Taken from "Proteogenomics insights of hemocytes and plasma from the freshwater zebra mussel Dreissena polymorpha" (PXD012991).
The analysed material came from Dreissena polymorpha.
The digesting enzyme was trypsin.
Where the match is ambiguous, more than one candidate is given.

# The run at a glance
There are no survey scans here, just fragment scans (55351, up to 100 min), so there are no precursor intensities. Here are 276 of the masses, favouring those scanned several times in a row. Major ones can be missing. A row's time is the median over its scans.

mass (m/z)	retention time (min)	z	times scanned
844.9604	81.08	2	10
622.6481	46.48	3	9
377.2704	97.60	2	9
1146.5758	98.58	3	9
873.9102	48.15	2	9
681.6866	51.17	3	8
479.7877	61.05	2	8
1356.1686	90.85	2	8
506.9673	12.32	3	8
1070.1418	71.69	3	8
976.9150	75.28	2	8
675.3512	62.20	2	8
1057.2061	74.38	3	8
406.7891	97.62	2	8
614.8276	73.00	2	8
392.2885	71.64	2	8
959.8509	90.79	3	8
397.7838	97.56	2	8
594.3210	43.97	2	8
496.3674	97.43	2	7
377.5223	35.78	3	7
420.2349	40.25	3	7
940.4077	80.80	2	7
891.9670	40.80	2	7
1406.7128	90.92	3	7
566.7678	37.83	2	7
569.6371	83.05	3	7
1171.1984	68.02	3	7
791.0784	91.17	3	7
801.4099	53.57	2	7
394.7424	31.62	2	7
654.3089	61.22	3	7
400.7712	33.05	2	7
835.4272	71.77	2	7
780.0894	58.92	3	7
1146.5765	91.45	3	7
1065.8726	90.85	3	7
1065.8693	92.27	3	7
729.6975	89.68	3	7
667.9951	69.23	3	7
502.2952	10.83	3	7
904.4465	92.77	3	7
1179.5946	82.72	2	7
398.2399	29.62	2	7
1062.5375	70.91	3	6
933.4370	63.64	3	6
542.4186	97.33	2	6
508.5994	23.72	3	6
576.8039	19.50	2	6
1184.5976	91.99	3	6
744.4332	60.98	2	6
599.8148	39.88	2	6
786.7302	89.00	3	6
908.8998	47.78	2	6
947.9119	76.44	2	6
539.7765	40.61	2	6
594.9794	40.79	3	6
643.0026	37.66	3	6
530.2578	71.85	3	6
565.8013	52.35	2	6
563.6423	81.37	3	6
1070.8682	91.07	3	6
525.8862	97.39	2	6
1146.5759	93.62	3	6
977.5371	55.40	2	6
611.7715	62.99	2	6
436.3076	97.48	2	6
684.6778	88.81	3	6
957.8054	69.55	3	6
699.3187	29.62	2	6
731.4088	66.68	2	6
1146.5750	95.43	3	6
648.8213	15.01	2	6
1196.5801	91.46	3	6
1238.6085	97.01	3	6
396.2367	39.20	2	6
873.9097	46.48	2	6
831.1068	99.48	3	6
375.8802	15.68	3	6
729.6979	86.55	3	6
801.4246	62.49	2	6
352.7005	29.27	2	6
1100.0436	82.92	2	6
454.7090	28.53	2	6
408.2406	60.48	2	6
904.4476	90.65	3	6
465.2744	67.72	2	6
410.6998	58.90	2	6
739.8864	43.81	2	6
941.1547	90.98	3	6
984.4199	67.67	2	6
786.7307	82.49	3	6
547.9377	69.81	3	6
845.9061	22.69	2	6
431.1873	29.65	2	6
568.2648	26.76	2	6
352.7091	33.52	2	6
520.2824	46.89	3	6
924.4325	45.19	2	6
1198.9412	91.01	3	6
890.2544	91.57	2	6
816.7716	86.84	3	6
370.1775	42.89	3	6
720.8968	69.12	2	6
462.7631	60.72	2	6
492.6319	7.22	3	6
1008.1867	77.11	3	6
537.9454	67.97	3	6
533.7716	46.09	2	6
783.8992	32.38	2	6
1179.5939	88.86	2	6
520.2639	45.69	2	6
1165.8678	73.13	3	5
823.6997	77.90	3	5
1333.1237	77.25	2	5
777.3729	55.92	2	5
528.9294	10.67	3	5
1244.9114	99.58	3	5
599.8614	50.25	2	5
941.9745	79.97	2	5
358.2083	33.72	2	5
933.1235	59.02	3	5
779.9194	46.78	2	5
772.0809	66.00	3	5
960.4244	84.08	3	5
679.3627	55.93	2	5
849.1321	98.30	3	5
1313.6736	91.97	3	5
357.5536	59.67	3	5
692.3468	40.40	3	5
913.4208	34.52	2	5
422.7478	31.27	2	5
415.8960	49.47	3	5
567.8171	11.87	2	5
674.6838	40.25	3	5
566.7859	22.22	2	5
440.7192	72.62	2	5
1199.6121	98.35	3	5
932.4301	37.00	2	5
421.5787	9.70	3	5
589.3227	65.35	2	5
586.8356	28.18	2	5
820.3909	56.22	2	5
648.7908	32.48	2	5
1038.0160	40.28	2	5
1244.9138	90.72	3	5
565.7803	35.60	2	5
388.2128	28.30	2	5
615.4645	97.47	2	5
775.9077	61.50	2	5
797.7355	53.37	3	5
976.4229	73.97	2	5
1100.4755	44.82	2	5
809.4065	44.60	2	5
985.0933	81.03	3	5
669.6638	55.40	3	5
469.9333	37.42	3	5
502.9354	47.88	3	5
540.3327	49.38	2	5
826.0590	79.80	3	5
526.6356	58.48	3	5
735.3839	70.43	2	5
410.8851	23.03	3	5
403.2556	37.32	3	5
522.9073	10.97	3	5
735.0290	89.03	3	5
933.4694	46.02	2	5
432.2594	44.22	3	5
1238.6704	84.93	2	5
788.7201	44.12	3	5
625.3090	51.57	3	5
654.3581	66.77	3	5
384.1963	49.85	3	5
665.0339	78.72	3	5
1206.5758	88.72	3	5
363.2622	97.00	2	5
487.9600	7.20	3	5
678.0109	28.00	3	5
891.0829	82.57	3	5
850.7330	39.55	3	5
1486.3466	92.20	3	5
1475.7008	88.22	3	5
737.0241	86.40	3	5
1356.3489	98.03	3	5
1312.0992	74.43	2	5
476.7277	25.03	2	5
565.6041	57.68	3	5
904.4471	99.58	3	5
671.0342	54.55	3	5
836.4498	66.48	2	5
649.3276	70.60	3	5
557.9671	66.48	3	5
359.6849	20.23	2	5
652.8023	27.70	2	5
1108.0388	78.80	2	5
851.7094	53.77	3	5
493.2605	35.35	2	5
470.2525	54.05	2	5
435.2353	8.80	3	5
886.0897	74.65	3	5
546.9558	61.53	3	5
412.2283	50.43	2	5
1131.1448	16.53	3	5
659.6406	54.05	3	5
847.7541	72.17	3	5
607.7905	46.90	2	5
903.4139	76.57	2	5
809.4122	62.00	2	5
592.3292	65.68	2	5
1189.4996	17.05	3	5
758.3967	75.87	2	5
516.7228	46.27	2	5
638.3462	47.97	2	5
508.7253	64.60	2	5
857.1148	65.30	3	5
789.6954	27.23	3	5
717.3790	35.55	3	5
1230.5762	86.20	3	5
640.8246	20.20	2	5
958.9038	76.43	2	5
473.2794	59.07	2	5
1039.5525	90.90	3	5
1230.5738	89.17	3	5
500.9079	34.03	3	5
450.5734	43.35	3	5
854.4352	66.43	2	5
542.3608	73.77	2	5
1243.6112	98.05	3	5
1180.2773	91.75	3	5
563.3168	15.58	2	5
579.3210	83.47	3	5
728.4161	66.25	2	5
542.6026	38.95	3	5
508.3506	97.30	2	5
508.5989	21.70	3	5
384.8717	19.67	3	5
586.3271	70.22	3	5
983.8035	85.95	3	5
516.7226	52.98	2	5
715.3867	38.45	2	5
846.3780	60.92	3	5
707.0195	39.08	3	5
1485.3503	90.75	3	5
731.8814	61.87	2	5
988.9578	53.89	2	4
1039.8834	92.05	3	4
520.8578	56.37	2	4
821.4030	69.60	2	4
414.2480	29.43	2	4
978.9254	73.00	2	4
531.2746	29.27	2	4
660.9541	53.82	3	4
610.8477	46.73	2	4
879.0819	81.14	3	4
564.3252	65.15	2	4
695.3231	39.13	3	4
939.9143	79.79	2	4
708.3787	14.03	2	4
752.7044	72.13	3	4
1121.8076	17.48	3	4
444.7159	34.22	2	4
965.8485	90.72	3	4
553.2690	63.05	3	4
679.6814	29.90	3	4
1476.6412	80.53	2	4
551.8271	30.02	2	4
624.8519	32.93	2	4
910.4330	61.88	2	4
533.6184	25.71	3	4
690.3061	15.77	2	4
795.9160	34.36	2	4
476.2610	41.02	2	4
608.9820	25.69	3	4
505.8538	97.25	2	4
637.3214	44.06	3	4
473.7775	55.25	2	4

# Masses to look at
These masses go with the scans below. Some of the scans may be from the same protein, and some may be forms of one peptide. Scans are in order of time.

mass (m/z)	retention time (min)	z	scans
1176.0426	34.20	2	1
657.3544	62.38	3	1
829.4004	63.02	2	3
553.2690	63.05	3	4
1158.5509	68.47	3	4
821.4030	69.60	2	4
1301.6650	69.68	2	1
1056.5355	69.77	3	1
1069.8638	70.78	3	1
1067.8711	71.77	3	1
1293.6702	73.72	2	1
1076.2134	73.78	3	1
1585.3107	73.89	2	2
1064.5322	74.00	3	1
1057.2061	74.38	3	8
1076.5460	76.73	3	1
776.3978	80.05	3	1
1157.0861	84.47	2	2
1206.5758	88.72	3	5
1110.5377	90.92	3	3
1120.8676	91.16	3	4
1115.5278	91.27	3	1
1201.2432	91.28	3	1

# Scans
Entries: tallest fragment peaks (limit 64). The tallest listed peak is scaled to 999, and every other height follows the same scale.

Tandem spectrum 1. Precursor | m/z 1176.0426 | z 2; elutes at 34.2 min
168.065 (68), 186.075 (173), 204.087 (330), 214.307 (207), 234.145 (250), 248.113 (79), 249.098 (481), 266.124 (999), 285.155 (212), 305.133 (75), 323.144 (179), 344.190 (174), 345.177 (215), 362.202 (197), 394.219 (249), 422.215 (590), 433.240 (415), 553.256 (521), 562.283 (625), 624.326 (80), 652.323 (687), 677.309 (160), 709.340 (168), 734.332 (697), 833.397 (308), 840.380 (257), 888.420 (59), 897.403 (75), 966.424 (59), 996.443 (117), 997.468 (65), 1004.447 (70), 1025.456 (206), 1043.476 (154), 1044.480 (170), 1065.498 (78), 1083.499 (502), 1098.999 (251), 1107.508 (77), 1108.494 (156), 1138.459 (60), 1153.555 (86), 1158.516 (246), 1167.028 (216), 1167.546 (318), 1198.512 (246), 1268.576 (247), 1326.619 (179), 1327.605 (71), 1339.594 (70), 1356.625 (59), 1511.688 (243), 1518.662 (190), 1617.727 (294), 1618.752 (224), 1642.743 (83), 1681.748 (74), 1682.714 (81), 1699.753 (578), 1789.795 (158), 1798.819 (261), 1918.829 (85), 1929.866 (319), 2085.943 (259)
Proposed peptide: HQGVMVGMGQKDSYVGDEAQSK [confident, 99%]
From: Actin (DPMN_090958, A0A9D4QYS5)
Assignments:
234.145  y2
248.113  b2-H2O
249.098  b2-NH3
266.124  b2
285.155  internal QGV
305.133  b3-H2O
323.144  b3
344.190  y3-H2O
345.177  y3-NH3
362.202  y3
394.219  a4
422.215  b4
433.240  y4
553.256  b5
562.283  y5
624.326  a6
652.323  b6
677.309  y6
709.340  b7
734.332  y7
833.397  y8
840.380  b8
897.403  b9
997.468  a10
1025.456  b10
1043.476  y20++
1065.498  y10-H2O
1083.499  y10
1098.999  y21-NH3++
1107.508  y21++
1153.555  b11
1167.028  precursor-H2O++
1167.546  precursor-NH3++
1198.512  y11
1268.576  b12
1326.619  y12
1511.688  y14
1518.662  b14
1617.727  b15
1642.743  y15
1681.748  y16-H2O
1682.714  y16-NH3
1699.753  y16
1789.795  b17
1798.819  y17
1918.829  b18
1929.866  y18
2085.943  y20

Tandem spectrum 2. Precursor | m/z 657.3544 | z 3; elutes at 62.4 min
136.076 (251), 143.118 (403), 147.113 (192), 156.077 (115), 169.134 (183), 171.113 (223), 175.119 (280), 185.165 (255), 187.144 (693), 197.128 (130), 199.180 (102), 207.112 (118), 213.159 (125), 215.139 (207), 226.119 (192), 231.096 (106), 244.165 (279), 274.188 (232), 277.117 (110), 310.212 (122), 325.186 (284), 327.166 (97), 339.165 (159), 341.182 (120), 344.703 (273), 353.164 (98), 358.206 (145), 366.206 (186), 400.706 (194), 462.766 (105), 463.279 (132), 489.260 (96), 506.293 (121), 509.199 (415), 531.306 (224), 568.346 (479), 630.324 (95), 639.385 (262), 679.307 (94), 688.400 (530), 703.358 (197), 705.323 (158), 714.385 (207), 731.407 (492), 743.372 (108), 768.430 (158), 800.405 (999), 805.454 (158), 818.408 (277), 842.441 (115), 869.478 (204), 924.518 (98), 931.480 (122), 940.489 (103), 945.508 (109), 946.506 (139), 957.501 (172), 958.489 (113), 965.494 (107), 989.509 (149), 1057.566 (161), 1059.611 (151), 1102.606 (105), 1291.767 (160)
Proposed peptide: VAPEEH(ox)PVLLTEAPLNPK [possible, 45%]; else VAP(ox)EEHPVLLTEAPLNPK [unlikely, 30%]
From: Actin (DPMN_090958, A0A9D4QYS5), if the peptide is right
Assignments (best match):
143.118  a2
147.113  y1
171.113  b2
244.165  y2
310.212  internal PVL
325.186  internal PLN
341.182  y3-NH3
358.206  y3
509.199  internal PEEH(ox)
568.346  y5
639.385  y6
679.307  b6
705.323  internal PEEH(ox)PV
768.430  y7
869.478  y8
1291.767  y12

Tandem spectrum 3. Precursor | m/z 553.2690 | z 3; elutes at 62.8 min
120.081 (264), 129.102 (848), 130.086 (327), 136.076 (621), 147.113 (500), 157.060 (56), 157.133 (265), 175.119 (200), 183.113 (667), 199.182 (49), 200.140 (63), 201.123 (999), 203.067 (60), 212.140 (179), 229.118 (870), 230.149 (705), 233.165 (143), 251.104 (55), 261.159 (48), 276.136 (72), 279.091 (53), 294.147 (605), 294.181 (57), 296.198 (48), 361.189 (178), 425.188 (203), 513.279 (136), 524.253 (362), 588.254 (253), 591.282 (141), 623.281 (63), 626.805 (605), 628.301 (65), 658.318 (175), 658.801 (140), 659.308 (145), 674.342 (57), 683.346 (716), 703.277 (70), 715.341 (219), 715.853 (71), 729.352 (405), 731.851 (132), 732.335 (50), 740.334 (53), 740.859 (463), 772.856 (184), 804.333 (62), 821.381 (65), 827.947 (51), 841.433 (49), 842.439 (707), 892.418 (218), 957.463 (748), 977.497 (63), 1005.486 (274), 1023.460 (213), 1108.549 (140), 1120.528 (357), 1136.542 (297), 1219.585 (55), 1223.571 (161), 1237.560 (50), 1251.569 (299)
Proposed peptide: LDLAGRDLTDYMM(ox)K [confident, 98%]
From: Actin (DPMN_090958, A0A9D4QYS5)
Assignments:
129.102  y1-H2O
130.086  y1-NH3
136.076  imm Y
147.113  y1
201.123  a2
229.118  b2
230.149  y2-CH4SO
276.136  y2-H2O
294.147  y2
361.189  y3-CH4SO
425.188  y3
524.253  y4-CH4SO
588.254  y4
591.282  y10-CH4SO++
623.281  y10++
626.805  y11-CH4SO++
658.801  y11++
659.308  y11++ isotope
683.346  y12-CH4SO++
703.277  y5
715.341  y12++
740.859  y13-CH4SO++
772.856  y13++
804.333  y6

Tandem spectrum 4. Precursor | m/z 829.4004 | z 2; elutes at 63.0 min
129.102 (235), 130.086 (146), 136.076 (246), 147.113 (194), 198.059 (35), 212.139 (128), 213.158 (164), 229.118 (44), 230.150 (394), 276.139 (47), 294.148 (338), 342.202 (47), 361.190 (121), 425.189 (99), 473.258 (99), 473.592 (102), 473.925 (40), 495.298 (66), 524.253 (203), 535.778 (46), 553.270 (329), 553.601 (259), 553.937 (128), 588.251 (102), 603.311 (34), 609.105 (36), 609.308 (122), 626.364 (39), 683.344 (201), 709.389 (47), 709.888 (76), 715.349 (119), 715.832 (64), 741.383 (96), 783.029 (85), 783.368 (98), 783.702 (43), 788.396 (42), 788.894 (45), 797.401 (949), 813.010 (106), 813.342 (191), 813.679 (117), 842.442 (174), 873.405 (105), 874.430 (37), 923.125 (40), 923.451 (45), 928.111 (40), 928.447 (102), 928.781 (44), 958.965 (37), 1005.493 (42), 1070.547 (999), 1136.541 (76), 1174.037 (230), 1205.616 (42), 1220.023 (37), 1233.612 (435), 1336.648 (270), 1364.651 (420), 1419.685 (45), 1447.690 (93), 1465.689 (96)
The same neutral mass as scan 3, at another charge and at about the same time. Shared peaks include scan 3's b2, y1, y2, y3, y4 and y12++.
Proposed peptide: LDLAGRDLTDYMM(ox)K [confident, 98%]
From: Actin (DPMN_090958, A0A9D4QYS5)
Assignments:
129.102  y1-H2O
130.086  y1-NH3
136.076  imm Y
147.113  y1
229.118  b2
230.150  y2-CH4SO
276.139  y2-H2O
294.148  y2
342.202  b3
361.190  y3-CH4SO
425.189  y3
524.253  y4-CH4SO
535.778  b10++
588.251  y4
626.364  b6
683.344  y12-CH4SO++
715.349  y12++
741.383  b7
797.401  precursor-CH4SO++
1070.547  b10
1205.616  a11
1233.612  b11
1336.648  a12
1364.651  b12
1447.690  b13-CH4SO

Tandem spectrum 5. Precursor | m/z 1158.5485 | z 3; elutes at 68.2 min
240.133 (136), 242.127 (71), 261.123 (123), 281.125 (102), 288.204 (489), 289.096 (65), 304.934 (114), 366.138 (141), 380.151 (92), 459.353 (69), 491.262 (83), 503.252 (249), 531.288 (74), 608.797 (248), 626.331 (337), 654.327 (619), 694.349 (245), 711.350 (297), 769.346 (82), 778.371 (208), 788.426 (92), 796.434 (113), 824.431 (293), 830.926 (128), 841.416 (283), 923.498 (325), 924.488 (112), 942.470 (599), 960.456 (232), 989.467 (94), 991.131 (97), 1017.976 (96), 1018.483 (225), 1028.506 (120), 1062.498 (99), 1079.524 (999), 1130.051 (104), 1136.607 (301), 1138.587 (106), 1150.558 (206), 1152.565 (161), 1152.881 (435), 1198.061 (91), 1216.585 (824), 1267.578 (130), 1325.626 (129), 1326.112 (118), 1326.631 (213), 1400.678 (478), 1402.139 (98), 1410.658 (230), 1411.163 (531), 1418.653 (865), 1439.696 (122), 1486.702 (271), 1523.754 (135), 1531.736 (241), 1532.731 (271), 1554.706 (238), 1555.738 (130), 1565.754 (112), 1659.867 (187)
Proposed peptide: YPIE(me)HGIVTNWDDMEKIW(ox)HHTFYNELR [probable, 85%]
From: Actin (DPMN_090958, A0A9D4QYS5)
Assignments:
261.123  b2
281.125  internal E(me)H
288.204  y2
491.262  internal PIE(me)H
531.288  y4
608.797  y9++
626.331  a5
654.327  b5
694.349  y5
711.350  b6
769.346  b13-NH3++
796.434  a7
824.431  b7
841.416  y6
923.498  b8
942.470  y7
960.456  y14++
1017.976  y15++
1018.483  y15++ isotope
1028.506  b17++
1062.498  y8-NH3
1079.524  y8
1138.587  b10
1152.565  precursor-H2O+++
1152.881  precursor-NH3+++
1198.061  b19++
1216.585  y9
1267.578  y19-NH3++
1325.626  y20++
1402.139  y22-NH3++
1410.658  y22++
1411.163  y22++ isotope
1418.653  y10
1439.696  b12
1531.736  y11
1532.731  y11 isotope
1554.706  b13
1659.867  y12

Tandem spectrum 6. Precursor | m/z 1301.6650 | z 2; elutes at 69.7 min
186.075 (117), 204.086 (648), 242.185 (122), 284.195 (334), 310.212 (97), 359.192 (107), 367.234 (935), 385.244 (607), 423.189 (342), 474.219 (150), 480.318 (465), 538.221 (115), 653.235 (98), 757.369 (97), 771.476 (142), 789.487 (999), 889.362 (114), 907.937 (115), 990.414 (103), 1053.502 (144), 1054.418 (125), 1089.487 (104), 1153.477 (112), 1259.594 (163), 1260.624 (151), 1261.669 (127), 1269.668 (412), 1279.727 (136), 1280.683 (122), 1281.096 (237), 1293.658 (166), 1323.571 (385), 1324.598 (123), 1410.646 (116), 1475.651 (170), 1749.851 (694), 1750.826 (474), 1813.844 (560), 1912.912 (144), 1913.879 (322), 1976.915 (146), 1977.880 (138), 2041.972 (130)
Proposed peptide: GILTLKYPIE(me)HGIVTNWDDM(ox)EK [unlikely, 35%]
From: Actin (DPMN_090958, A0A9D4QYS5), if the peptide is right
Assignments:
242.185  internal LK
284.195  b3
359.192  y3-CH4SO
367.234  b4-H2O
385.244  b4
423.189  y3
474.219  y4-CH4SO
480.318  b5-H2O
538.221  y4
653.235  y5
771.476  b7-H2O
789.487  b7
889.362  y7-CH4SO
990.414  y8-CH4SO
1054.418  y8
1089.487  y9-CH4SO
1153.477  y9
1259.594  y11-CH4SO
1269.668  precursor-CH4SO++
1279.727  b11
1323.571  y11
1813.844  y15
1912.912  y16-CH4SO
1976.915  y16

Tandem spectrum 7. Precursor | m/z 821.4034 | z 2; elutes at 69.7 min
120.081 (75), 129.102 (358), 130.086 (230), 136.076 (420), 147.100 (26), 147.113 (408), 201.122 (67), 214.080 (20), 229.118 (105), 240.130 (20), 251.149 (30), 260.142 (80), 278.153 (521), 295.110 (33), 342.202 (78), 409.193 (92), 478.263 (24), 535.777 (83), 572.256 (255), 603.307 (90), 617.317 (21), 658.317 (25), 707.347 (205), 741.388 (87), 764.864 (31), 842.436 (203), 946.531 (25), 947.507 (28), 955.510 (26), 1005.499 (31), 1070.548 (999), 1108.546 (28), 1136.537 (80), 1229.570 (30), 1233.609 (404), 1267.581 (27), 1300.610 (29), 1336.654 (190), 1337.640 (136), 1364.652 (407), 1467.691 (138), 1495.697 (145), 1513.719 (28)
Relative to scan 3, this peptide measures about 15.99 Da lighter. The peaks in common include that scan's b2 and y1. Moved by the same mass, divided by the ion's charge: that scan's y2 to 278.153, y3 to 409.193, y4 to 572.256, y12++ to 707.347, y13++ to 764.864.
Proposed peptide: LDLAGRDLTDYMMK [confident, 98%]
From: Actin (DPMN_090958, A0A9D4QYS5)
Assignments:
129.102  y1-H2O
130.086  y1-NH3
136.076  imm Y
147.113  y1
201.122  a2
229.118  b2
260.142  y2-H2O
278.153  y2
295.110  internal YM
342.202  b3
409.193  y3
478.263  b9++
535.777  b10++
572.256  y4
707.347  y12++
741.388  b7
764.864  y13++
1070.548  b10
1229.570  y10
1233.609  b11
1300.610  y11
1336.654  a12
1364.652  b12
1467.691  a13
1495.697  b13

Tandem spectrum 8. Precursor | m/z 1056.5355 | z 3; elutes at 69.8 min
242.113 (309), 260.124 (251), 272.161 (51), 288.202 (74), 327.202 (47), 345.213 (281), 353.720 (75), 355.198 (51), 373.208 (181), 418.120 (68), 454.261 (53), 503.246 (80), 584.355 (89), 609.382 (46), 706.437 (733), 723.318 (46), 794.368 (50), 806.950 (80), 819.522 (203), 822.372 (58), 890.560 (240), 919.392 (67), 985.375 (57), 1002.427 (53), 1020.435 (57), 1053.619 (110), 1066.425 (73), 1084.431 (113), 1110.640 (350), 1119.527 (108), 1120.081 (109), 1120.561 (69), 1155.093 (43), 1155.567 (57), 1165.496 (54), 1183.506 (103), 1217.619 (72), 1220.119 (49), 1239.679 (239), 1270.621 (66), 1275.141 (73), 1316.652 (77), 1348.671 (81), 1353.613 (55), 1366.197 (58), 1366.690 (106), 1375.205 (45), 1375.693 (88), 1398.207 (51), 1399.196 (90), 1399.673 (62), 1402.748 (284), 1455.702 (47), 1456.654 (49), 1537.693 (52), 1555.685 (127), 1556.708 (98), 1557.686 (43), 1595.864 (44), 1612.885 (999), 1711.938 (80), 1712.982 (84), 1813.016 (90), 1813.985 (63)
Proposed peptide: TTGIVM(ox)DSGD(-h2o)GVSHTVPIYEGYALPHAILR [unlikely, 35%]; else TTGIVM(ox)DSGDGVS(-h2o)HTVPIYEGYALPHAILR [unlikely, 20%]; else TTGIVM(ox)DS(-h2o)GDGVSHTVPIYEGYALPHAILR [unlikely, 20%]; else TTGIVM(ox)DSGDGVSHT(-h2o)VPIYEGYALPHAILR [unlikely, 10%]
From: Actin (DPMN_090958, A0A9D4QYS5), if the peptide is right
Assignments (best match):
242.113  b3-H2O
260.124  b3
272.161  internal TGI
288.202  y2
345.213  y6-NH3++
353.720  y6++
355.198  b4-H2O
373.208  b4
454.261  b5-H2O
609.382  y5
706.437  y6
806.950  y14++
819.522  y7
890.560  y8
1053.619  y9
1110.640  y10
1217.619  y23++
1239.679  y11
1275.141  y24++
1316.652  y25-CH4SO++
1348.671  y25++
1366.197  y26-CH4SO++
1366.690  y26-CH4SO++ isotope
1398.207  y26++
1402.748  y12
1456.654  b15
1537.693  b16-H2O
1555.685  b16
1595.864  y14-NH3
1612.885  y14
1711.938  y15
1813.016  y16

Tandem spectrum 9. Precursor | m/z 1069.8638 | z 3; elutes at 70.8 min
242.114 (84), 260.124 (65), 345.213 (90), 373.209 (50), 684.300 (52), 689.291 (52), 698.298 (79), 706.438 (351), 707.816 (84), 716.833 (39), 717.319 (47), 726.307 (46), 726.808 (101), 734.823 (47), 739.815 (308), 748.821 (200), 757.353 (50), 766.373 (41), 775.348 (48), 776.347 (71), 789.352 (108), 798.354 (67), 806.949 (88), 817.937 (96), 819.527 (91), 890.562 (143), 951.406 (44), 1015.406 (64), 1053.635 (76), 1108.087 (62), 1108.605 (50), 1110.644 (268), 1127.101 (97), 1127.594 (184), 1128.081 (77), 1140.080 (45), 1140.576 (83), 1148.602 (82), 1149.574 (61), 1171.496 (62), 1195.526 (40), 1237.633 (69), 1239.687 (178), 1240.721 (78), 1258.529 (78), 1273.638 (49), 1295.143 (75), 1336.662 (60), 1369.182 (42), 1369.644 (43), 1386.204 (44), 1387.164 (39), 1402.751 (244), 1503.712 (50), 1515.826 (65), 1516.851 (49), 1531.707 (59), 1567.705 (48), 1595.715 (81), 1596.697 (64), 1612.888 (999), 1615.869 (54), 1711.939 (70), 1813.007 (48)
Proposed peptide: TTGIVM(ox)DSGDGVSHTVPIYEGYALPHAILR + a sodium ion in place of a proton (+21.982 Da) (site open) [probable, 90%]
From: Actin (DPMN_090958, A0A9D4QYS5)
Assignments:
242.114  b3-H2O
260.124  b3
345.213  y6-NH3++
373.209  b4
689.291  b14-H2O++
698.298  b14++
706.438  y6
739.815  b15-H2O++
748.821  b15++
789.352  b16-H2O++
798.354  b16++
806.949  y14++
819.527  y7
890.562  y8
951.406  b10-CH4SO
1015.406  b10
1110.644  y10
1171.496  b12
1239.687  y11
1258.529  b13
1295.143  y24++
1402.751  y12
1515.826  y13
1531.707  b16-CH4SO
1567.705  a16
1595.715  b16
1612.888  y14
1813.007  y16

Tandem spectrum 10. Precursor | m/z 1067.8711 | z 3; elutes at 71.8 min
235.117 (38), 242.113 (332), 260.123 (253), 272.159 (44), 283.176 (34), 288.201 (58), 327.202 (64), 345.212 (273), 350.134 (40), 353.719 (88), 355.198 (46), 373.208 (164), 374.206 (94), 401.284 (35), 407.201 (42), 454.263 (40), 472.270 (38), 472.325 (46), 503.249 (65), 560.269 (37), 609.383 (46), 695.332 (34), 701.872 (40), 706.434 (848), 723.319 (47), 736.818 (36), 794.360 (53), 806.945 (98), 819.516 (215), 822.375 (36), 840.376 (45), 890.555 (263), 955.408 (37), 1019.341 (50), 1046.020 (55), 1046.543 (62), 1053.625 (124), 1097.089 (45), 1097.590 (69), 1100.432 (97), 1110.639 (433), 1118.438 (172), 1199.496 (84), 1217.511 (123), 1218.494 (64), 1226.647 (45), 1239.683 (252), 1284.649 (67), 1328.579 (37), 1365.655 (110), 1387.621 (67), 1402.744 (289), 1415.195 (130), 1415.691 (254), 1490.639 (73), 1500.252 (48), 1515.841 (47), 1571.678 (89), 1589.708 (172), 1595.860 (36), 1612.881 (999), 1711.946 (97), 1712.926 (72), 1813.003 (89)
Against scan 9, the neutral mass is about 5.98 Da lighter. Shared peaks include scan 9's y8, y10, y11, y12, y13, y14, y14++ and y16. Shifted by that mass: that scan's b16 to 1589.708.
Proposed peptide: TTGIVM(diox)DSGDGVSHTVPIYEGYALPHAILR [probable, 85%]
From: Actin (DPMN_090958, A0A9D4QYS5)
Assignments:
235.117  internal PH
242.113  b3-H2O
260.123  b3
272.159  internal TGI
288.201  y2
345.212  y6-NH3++
350.134  internal YEG
353.719  y6++
355.198  b4-H2O
373.208  b4
374.206  internal PIY
401.284  y3
454.263  b5-H2O
472.270  b5
472.325  y4
503.249  internal PIYE
560.269  internal PIYEG
609.383  y5
701.872  y12++
706.434  y6
736.818  b15-H2O++
806.945  y14++
819.516  y7
890.555  y8
1053.625  y9
1097.089  y20++
1097.590  y20++ isotope
1110.639  y10
1226.647  y23++
1239.683  y11
1365.655  b26++
1402.744  y12
1415.195  y26++
1415.691  y26++ isotope
1490.639  b15
1500.252  y28++
1515.841  y13
1571.678  b16-H2O
1589.708  b16
1595.860  y14-NH3
1612.881  y14
1711.946  y15
1813.003  y16

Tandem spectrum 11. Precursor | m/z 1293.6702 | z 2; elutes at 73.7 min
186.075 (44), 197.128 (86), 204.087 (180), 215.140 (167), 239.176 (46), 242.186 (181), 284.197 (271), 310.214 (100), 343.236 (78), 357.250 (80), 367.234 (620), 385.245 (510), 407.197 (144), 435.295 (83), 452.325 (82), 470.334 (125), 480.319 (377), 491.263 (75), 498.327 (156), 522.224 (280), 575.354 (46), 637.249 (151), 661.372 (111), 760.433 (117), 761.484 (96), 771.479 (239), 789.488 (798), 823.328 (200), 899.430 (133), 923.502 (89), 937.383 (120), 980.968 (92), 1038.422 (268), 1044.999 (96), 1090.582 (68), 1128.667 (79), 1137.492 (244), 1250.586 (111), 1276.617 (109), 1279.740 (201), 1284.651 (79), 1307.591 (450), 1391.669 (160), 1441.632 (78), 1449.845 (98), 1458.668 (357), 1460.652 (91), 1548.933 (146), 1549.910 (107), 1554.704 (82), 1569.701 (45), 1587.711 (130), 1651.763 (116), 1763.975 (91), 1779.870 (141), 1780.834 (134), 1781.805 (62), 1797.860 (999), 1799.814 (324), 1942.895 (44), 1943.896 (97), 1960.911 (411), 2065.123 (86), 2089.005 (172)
Proposed peptide: unassigned

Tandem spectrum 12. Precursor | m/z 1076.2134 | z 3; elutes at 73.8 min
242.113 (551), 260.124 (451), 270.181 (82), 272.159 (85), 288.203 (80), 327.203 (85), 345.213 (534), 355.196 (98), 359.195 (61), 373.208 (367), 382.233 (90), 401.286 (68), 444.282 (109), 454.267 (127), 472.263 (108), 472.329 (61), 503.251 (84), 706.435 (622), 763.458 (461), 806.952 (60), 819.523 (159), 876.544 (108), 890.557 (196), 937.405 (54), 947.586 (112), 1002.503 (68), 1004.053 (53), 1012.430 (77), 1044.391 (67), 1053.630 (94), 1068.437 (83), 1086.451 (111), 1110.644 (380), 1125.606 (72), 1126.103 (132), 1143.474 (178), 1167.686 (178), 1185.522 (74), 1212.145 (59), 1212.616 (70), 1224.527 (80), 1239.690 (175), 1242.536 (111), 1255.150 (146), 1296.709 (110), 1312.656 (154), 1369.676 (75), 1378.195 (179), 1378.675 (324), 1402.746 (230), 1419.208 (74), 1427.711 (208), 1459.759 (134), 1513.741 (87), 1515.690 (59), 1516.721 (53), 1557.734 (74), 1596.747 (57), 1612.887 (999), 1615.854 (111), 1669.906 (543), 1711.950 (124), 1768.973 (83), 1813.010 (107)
Against scan 10, the neutral mass is about 25.03 Da heavier. The peaks in common include scan 10's y9, y10, y11, y12, y14, y14++, y15 and y16. Shifted by that mass, divided by the ion's charge: that scan's b15 to 1515.690, y26++ to 1427.711.
Proposed peptide: TTGIVMDSGDGVSH(cam)TVPIYEGYALPHAILR [likely, 75%]
From: Actin (DPMN_090958, A0A9D4QYS5), if the peptide is right
Assignments:
242.113  b3-H2O
260.124  b3
270.181  internal GIV
272.159  internal TGI
288.203  y2
345.213  y6-NH3++
355.196  b4-H2O
373.208  b4
401.286  y3
454.267  b5-H2O
472.329  y4
503.251  internal PIYE
706.435  y6
806.952  y14++
819.523  y7
890.557  y8
1004.053  y17++
1053.630  y9
1110.644  y10
1125.606  y20++
1126.103  y20++ isotope
1239.690  y11
1255.150  y23++
1312.656  y24++
1369.676  y25-NH3++
1378.195  y25++
1402.746  y12
1419.208  y26-NH3++
1427.711  y26++
1515.690  b15
1596.747  b16-H2O
1612.887  y14
1711.950  y15
1813.010  y16

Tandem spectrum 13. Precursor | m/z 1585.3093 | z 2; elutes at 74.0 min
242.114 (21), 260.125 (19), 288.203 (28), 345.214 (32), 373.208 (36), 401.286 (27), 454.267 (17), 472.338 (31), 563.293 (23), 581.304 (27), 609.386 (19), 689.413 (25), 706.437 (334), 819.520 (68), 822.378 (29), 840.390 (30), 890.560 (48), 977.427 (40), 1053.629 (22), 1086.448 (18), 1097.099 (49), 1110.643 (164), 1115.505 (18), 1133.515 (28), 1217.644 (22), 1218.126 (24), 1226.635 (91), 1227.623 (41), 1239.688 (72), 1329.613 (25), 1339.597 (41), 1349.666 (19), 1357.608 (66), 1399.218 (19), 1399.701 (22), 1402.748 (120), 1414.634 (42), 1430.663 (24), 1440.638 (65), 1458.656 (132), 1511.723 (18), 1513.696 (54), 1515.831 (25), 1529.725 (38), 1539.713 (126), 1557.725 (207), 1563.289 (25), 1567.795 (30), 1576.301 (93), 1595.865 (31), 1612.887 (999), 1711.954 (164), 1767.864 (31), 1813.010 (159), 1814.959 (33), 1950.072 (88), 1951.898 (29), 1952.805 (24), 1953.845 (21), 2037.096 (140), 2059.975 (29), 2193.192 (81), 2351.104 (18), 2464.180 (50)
Compared with scan 10, the neutral mass is about 31.99 Da lighter. Recurring here: scan 10's y11, y12, y13, y14, y15, y16, y20++ and y23++. Moved by the same mass, divided by the ion's charge: scan 10's b15 to 1458.656, b16 to 1557.725, y26++ to 1399.218.
Proposed peptide: TTGIVMDSGDGVSHTVPIYEGYALPHAILR [confident, 99%]
From: Actin (DPMN_090958, A0A9D4QYS5)
Assignments:
242.114  b3-H2O
260.125  b3
288.203  y2
345.214  a4
373.208  b4
401.286  y3
454.267  b5-H2O
609.386  y5
689.413  y6-NH3
706.437  y6
819.520  y7
890.560  y8
977.427  b10
1053.629  y9
1097.099  y20++
1110.643  y10
1115.505  b12-H2O
1133.515  b12
1217.644  y23-H2O++
1218.126  y23-NH3++
1226.635  y23++
1239.688  y11
1329.613  a14
1339.597  b14-H2O
1357.608  b14
1399.218  y26++
1402.748  y12
1430.663  a15
1440.638  b15-H2O
1458.656  b15
1515.831  y13
1529.725  a16
1539.713  b16-H2O
1557.725  b16
1576.301  precursor-H2O++
1595.865  y14-NH3
1612.887  y14
1711.954  y15
1767.864  b18
1813.010  y16
1950.072  y17
2037.096  y18
2059.975  b20
2193.192  y20
2351.104  b23
2464.180  b24

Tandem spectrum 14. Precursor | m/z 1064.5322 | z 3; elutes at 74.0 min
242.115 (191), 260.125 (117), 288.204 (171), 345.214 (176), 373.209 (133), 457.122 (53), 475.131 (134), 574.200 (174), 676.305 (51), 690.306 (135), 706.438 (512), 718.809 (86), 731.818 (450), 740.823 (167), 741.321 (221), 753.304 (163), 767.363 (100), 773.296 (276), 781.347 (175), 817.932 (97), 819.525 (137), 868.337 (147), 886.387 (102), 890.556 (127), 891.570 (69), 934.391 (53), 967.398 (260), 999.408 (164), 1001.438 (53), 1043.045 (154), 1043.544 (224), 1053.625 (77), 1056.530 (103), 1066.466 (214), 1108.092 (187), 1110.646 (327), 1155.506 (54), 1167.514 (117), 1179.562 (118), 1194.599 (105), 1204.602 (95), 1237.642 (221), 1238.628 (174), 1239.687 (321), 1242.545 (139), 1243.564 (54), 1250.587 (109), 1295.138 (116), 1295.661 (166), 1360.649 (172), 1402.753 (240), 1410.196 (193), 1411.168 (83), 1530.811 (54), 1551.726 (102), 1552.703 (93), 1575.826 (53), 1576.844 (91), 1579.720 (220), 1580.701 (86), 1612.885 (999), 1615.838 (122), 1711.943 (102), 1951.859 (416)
Relative to scan 9, this peptide measures about 15.99 Da lighter. The peaks in common include scan 9's y6, y7, y8, y10, y11, y12, y14 and y24++. Shifted by that mass, divided by the ion's charge: that scan's b10 to 999.408, b12 to 1155.506, b13 to 1242.545, b14++ to 690.306, b15++ to 740.823.
Proposed peptide: TTGIVMDSGDGVSHTVPIYEGYALPHAILR and a sodium ion in place of a proton (+21.982 Da), position not fixed by the fragments [probable, 90%]
From: Actin (DPMN_090958, A0A9D4QYS5)
Assignments:
242.115  b3-H2O
260.125  b3
288.204  y2
345.214  y6-NH3++
373.209  b4
690.306  b14++
706.438  y6
731.818  b15-H2O++
740.823  b15++
741.321  b15++ isotope
781.347  b16-H2O++
819.525  y7
890.556  y8
999.408  b10
1053.625  y9
1110.646  y10
1155.506  b12
1237.642  y23++
1239.687  y11
1242.545  b13
1295.138  y24++
1360.649  b26++
1402.753  y12
1410.196  y26++
1579.720  b16
1612.885  y14
1711.943  y15

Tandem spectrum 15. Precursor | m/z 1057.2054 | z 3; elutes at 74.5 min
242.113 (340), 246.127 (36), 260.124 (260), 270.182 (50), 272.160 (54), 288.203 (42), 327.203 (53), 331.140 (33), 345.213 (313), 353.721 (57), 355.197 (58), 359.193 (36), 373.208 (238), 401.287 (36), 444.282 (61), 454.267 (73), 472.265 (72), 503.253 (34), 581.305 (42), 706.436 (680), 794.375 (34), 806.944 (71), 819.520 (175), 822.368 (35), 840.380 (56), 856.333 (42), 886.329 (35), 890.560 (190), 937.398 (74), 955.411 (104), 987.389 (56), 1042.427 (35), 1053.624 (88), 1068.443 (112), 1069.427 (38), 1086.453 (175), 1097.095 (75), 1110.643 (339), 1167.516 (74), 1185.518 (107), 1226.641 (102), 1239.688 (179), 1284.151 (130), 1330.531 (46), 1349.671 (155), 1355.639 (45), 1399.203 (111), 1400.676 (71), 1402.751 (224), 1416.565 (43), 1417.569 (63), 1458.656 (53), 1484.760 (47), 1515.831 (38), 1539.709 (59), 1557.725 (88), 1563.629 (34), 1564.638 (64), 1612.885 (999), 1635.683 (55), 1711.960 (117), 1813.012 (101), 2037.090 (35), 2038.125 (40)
The same neutral mass as scan 13, in a different charge state. Shared peaks include scan 13's y13, y14, y15, y16, y18, y20++, y23++ and y26++.
Proposed peptide: TTGIVMDSGDGVSHTVPIYEGYALPHAILR [confident, 99%]
From: Actin (DPMN_090958, A0A9D4QYS5)
Assignments:
242.113  b3-H2O
260.124  b3
270.182  internal GIV
272.160  internal TGI
288.203  y2
345.213  y6-NH3++
353.721  y6++
355.197  b4-H2O
373.208  b4
401.287  y3
454.267  b5-H2O
503.253  internal PIYE
706.436  y6
806.944  y14++
819.520  y7
890.560  y8
1053.624  y9
1097.095  y20++
1110.643  y10
1226.641  y23++
1239.688  y11
1284.151  y24++
1399.203  y26++
1402.751  y12
1458.656  b15
1515.831  y13
1539.709  b16-H2O
1557.725  b16
1612.885  y14
1711.960  y15
1813.012  y16
2037.090  y18

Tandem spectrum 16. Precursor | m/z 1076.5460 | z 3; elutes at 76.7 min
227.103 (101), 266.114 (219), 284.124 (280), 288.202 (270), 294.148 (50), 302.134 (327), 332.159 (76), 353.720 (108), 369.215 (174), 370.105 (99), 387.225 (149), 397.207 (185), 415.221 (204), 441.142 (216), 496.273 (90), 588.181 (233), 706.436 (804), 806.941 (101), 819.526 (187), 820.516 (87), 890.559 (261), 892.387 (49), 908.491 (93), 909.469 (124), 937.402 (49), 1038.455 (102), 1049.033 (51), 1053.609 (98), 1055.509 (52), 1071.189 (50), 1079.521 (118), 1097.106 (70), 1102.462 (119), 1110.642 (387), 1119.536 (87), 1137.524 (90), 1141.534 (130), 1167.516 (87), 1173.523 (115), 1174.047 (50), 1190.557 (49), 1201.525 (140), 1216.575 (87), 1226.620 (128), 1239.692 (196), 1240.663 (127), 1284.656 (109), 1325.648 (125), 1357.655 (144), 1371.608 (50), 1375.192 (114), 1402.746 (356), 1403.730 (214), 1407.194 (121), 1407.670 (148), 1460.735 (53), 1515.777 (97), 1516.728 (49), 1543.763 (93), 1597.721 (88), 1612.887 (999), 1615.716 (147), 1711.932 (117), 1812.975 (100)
Compared with scan 9, this peptide measures about 20.05 Da heavier. The peaks in common include scan 9's y7, y8, y10, y11, y12, y14, y14++ and y16.
Proposed peptide: (ac)-TTGIVM(ox)DSGDGVSHTVPIYEGYALPHAILR [likely, 65%]
From: Actin (DPMN_090958, A0A9D4QYS5), if the peptide is right
Assignments:
227.103  b2-H2O
284.124  b3-H2O
288.202  y2
302.134  b3
353.720  y6++
387.225  a4
397.207  b4-H2O
415.221  b4
496.273  b5-H2O
706.436  y6
806.941  y14++
819.526  y7
890.559  y8
1053.609  y9
1097.106  y20++
1110.642  y10
1173.523  b12-H2O
1226.620  y23++
1239.692  y11
1357.655  y25++
1375.192  y26-CH4SO++
1402.746  y12
1407.194  y26++
1597.721  b16-H2O
1612.887  y14
1615.716  b16
1711.932  y15
1812.975  y16

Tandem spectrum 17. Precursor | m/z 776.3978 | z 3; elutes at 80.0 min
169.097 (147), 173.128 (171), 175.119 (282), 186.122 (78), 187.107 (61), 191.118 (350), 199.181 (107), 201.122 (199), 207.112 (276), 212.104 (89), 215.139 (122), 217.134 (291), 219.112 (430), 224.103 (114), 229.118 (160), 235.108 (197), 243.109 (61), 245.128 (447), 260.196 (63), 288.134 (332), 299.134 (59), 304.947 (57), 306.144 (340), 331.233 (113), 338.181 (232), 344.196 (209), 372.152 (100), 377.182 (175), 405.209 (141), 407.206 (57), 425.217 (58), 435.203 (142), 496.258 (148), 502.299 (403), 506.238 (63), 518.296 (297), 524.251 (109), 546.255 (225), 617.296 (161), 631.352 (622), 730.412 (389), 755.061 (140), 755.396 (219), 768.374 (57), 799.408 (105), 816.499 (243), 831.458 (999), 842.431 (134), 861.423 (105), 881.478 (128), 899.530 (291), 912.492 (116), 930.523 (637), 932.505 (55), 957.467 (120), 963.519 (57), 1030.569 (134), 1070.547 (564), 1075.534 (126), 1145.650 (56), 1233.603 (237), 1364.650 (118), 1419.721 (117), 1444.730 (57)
Proposed peptide: LDLAGRDLTDYMM(ox)K(cam)ILTER [unlikely, 35%]
From: Actin (DPMN_090958, A0A9D4QYS5), if the peptide is right
Assignments:
175.119  y1
201.122  a2
229.118  b2
405.209  y3
518.296  y4
755.061  precursor-CH4SO+++
755.396  precursor-CH4SO+++ isotope
816.499  y6
899.530  y7-CH4SO
1030.569  y8-CH4SO
1070.547  b10
1233.603  b11
1364.650  b12

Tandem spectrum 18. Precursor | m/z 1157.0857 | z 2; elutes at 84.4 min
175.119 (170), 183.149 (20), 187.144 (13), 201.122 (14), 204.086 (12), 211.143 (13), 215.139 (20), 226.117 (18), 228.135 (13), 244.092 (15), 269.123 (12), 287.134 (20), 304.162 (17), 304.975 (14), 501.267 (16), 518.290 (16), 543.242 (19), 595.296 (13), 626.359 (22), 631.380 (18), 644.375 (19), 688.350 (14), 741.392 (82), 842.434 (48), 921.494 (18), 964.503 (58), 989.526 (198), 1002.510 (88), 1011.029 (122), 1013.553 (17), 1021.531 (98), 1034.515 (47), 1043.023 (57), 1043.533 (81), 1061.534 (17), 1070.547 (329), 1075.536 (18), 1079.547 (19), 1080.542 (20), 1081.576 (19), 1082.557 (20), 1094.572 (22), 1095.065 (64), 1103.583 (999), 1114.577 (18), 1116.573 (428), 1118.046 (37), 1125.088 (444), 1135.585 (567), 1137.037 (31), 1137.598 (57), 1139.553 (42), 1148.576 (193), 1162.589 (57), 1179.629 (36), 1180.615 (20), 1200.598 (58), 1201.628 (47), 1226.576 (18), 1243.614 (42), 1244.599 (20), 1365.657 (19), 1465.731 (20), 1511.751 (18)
Proposed peptide: LDLAGRDLTDYM(ox)MK(carb)ILTER [possible, 45%]; else LDLAGRDLTDYMM(ox)K(carb)ILTER [possible, 45%]
From: Actin (DPMN_090958, A0A9D4QYS5)
Assignments (best match):
175.119  y1
201.122  a2
287.134  y2-NH3
304.162  y2
501.267  y4-NH3
518.290  y4
626.359  b6
631.380  y5
741.392  b7
1011.029  y17-CH4SO++
1034.515  y17-NH3++
1043.023  y17++
1043.533  y17++ isotope
1070.547  b10
1080.542  y8
1125.088  precursor-CH4SO++
1148.576  precursor-NH3++
1226.576  y9-NH3
1243.614  y9

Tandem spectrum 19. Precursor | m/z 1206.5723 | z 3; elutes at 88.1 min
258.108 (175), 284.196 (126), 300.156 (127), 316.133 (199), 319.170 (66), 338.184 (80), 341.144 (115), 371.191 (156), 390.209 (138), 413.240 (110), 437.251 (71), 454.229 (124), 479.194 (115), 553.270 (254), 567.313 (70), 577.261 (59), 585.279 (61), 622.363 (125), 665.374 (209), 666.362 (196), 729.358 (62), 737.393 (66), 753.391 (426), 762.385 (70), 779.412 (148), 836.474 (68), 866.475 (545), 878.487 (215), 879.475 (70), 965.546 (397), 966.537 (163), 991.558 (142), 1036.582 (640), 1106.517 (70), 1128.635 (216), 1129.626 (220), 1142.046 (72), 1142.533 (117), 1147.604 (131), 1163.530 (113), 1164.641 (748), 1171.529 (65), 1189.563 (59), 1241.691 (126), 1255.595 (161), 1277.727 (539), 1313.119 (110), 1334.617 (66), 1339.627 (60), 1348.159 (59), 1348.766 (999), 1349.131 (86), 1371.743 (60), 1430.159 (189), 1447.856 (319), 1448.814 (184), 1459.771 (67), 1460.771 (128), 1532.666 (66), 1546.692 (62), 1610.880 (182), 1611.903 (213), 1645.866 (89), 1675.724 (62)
Proposed peptide: EKMTQIM(diox)FETFNC(cam)PAM(ox)YVAIQAVLSLYASGR [unlikely, 20%]; else EKM(diox)TQIMFETFNC(cam)PAM(ox)YVAIQAVLSLYASGR [unlikely, 10%]
From: Actin (DPMN_090958, A0A9D4QYS5), if the peptide is right
Assignments (best match):
284.196  internal VAI
316.133  internal PAM(ox)
319.170  y3
390.209  y4
479.194  internal PAM(ox)Y
553.270  y5
666.362  y6
753.391  y7
866.475  y8
879.475  y16++
965.546  y9
1036.582  y10
1147.604  y11-NH3
1164.641  y11
1277.727  y12
1348.766  y13
1532.666  b12
1610.880  y15

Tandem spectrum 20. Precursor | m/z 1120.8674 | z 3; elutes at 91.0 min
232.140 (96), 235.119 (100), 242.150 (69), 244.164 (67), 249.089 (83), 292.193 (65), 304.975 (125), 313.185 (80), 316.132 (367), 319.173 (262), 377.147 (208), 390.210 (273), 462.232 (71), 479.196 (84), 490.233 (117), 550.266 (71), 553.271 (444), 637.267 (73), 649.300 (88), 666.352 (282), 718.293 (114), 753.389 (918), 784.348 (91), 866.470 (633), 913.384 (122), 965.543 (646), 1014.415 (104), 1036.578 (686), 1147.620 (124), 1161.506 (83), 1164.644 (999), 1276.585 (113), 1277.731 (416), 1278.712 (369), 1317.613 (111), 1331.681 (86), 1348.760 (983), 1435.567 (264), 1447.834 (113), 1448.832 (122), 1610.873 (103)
Proposed peptide: MTQIM(diox)FETFNC(cam)PAM(ox)YVAIQAVLSLYASGR [possible, 55%]; else M(diox)TQIMFETFNC(cam)PAM(ox)YVAIQAVLSLYASGR [unlikely, 35%]
From: Actin (DPMN_090958, A0A9D4QYS5)
Assignments (best match):
232.140  y2
242.150  internal QI
313.185  internal AIQ
316.132  internal PAM(ox)
319.173  y3
390.210  y4
479.196  internal PAM(ox)Y
553.271  y5
637.267  b5
649.300  internal PAM(ox)YVA
666.352  y6
753.389  y7
784.348  b6
866.470  y8
913.384  b7
965.543  y9
1014.415  b8
1036.578  y10
1147.620  y11-NH3
1161.506  b9
1164.644  y11
1277.731  y12
1348.760  y13
1435.567  b11
1447.834  y14
1448.832  y14 isotope
1610.873  y15

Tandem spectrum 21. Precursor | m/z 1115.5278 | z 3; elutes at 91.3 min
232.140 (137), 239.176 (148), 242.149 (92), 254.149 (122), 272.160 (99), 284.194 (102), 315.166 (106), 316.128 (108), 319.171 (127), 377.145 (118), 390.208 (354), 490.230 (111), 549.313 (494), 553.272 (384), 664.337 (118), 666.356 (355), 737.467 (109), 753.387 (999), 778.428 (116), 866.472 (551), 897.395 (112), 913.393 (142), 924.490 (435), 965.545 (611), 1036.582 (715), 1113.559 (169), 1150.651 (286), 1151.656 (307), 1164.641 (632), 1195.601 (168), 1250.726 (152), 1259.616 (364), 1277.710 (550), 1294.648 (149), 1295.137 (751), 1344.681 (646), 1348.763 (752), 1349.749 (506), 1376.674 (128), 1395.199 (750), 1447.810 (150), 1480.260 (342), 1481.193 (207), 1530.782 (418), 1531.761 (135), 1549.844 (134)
Proposed peptide: M(ox)TQIM(ox)FETFNC(cam)PAMYVAIQAVLSLYASGR [likely, 75%]; else M(ox)TQIMFETFNC(cam)PAM(ox)YVAIQAVLSLYASGR [unlikely, 15%]
From: Actin (DPMN_090958, A0A9D4QYS5)
Assignments (best match):
232.140  y2
242.149  internal QI
284.194  internal VAI
319.171  y3
377.145  b3
390.208  y4
490.230  b4
553.272  y5
666.356  y6
753.387  y7
866.472  y8
913.393  b7
965.545  y9
1036.582  y10
1164.641  y11
1277.710  y12
1348.763  y13
1447.810  y14

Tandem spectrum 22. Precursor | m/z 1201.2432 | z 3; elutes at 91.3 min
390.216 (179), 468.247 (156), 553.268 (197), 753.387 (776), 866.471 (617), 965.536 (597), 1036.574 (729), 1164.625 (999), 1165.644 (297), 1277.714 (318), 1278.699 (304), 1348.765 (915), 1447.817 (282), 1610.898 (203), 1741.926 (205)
Proposed peptide: EKM(ox)TQIM(ox)FETFNC(cam)PAMYVAIQAVLSLYASGR [likely, 65%]; else EKMTQIM(ox)FETFNC(cam)PAM(ox)YVAIQAVLSLYASGR [unlikely, 10%]; else EKM(ox)TQIMFETFNC(cam)PAM(ox)YVAIQAVLSLYASGR [unlikely, 10%]
From: Actin (DPMN_090958, A0A9D4QYS5)
Assignments (best match):
553.268  y5
753.387  y7
866.471  y8
965.536  y9
1036.574  y10
1164.625  y11
1277.714  y12
1348.765  y13
1447.817  y14
1610.898  y15
1741.926  y16

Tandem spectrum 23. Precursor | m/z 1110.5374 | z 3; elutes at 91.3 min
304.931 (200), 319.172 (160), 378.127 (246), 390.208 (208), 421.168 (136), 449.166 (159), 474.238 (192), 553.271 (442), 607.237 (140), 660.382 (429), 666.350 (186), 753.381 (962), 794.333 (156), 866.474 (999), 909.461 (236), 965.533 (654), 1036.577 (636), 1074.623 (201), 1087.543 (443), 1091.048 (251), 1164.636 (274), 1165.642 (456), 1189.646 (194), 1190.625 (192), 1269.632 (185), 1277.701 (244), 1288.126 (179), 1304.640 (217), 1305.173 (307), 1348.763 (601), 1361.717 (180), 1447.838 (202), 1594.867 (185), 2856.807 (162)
Proposed peptide: MTQIM(ox)FETFNC(cam)PAMYVAIQAVLSLYASGR as its M+1 isotope [likely, 65%]; else MTQIMFETFNC(cam)PAM(ox)YVAIQAVLSLYASGR as its M+1 isotope [unlikely, 20%]
From: Actin (DPMN_090958, A0A9D4QYS5)
Assignments (best match):
319.172  y3
390.208  y4
474.238  b4
553.271  y5
666.350  y6
753.381  y7
866.474  y8
965.533  y9
1036.577  y10
1164.636  y11
1165.642  y11 isotope
1277.701  y12
1348.763  y13
1447.838  y14

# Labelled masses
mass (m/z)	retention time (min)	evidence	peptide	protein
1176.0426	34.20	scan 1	HQGVMVGMGQKDSYVGDEAQSK	Actin (A0A9D4QYS5)
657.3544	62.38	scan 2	VAPEEH(ox)PVLLTEAPLNPK (only a guess)	Actin (A0A9D4QYS5), if the peptide is right
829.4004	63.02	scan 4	LDLAGRDLTDYMM(ox)K	Actin (A0A9D4QYS5)
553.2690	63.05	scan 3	LDLAGRDLTDYMM(ox)K	Actin (A0A9D4QYS5)
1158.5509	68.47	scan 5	YPIE(me)HGIVTNWDDMEKIW(ox)HHTFYNELR	Actin (A0A9D4QYS5)
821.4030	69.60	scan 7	LDLAGRDLTDYMMK	Actin (A0A9D4QYS5)
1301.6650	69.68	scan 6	GILTLKYPIE(me)HGIVTNWDDM(ox)EK (only a guess)	Actin (A0A9D4QYS5), if the peptide is right
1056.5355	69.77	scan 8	TTGIVM(ox)DSGD(-h2o)GVSHTVPIYEGYALPHAILR (only a guess)	Actin (A0A9D4QYS5), if the peptide is right
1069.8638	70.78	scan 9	TTGIVM(ox)DSGDGVSHTVPIYEGYALPHAILR, carrying a sodium ion in place of a proton (+21.982 Da) at an undetermined site	Actin (A0A9D4QYS5)
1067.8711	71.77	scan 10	TTGIVM(diox)DSGDGVSHTVPIYEGYALPHAILR	Actin (A0A9D4QYS5)
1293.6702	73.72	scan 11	unknown	-
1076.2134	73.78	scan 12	TTGIVMDSGDGVSH(cam)TVPIYEGYALPHAILR (uncertain)	Actin (A0A9D4QYS5), if the peptide is right
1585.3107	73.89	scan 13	TTGIVMDSGDGVSHTVPIYEGYALPHAILR	Actin (A0A9D4QYS5)
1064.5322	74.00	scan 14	TTGIVMDSGDGVSHTVPIYEGYALPHAILR, carrying a sodium ion in place of a proton (+21.982 Da) at an undetermined site	Actin (A0A9D4QYS5)
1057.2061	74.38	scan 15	TTGIVMDSGDGVSHTVPIYEGYALPHAILR	Actin (A0A9D4QYS5)
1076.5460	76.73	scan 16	(ac)-TTGIVM(ox)DSGDGVSHTVPIYEGYALPHAILR (uncertain)	Actin (A0A9D4QYS5), if the peptide is right
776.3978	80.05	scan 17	LDLAGRDLTDYMM(ox)K(cam)ILTER (only a guess)	Actin (A0A9D4QYS5), if the peptide is right
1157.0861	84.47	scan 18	LDLAGRDLTDYM(ox)MK(carb)ILTER (site uncertain)	Actin (A0A9D4QYS5)
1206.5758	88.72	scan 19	EKMTQIM(diox)FETFNC(cam)PAM(ox)YVAIQAVLSLYASGR (only a guess)	Actin (A0A9D4QYS5), if the peptide is right
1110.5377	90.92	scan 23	MTQIM(ox)FETFNC(cam)PAMYVAIQAVLSLYASGR as its M+1 isotope (site uncertain)	Actin (A0A9D4QYS5)
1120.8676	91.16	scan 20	MTQIM(diox)FETFNC(cam)PAM(ox)YVAIQAVLSLYASGR (site uncertain)	Actin (A0A9D4QYS5)
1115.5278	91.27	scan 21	M(ox)TQIM(ox)FETFNC(cam)PAMYVAIQAVLSLYASGR (site uncertain)	Actin (A0A9D4QYS5)
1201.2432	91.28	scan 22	EKM(ox)TQIM(ox)FETFNC(cam)PAMYVAIQAVLSLYASGR (site uncertain)	Actin (A0A9D4QYS5)

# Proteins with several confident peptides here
- Scans 1, 3, 4, 5, 7, 9, 10, 13, 14, 15, 18, 20, 21, 22 and 23: 7 peptides of Actin (DPMN_090958, A0A9D4QYS5). These scans cover residues 41-62, 70-96 and 118-197 of its 376 residues. Scans 2, 6, 8, 12, 16, 17 and 19 may belong here too.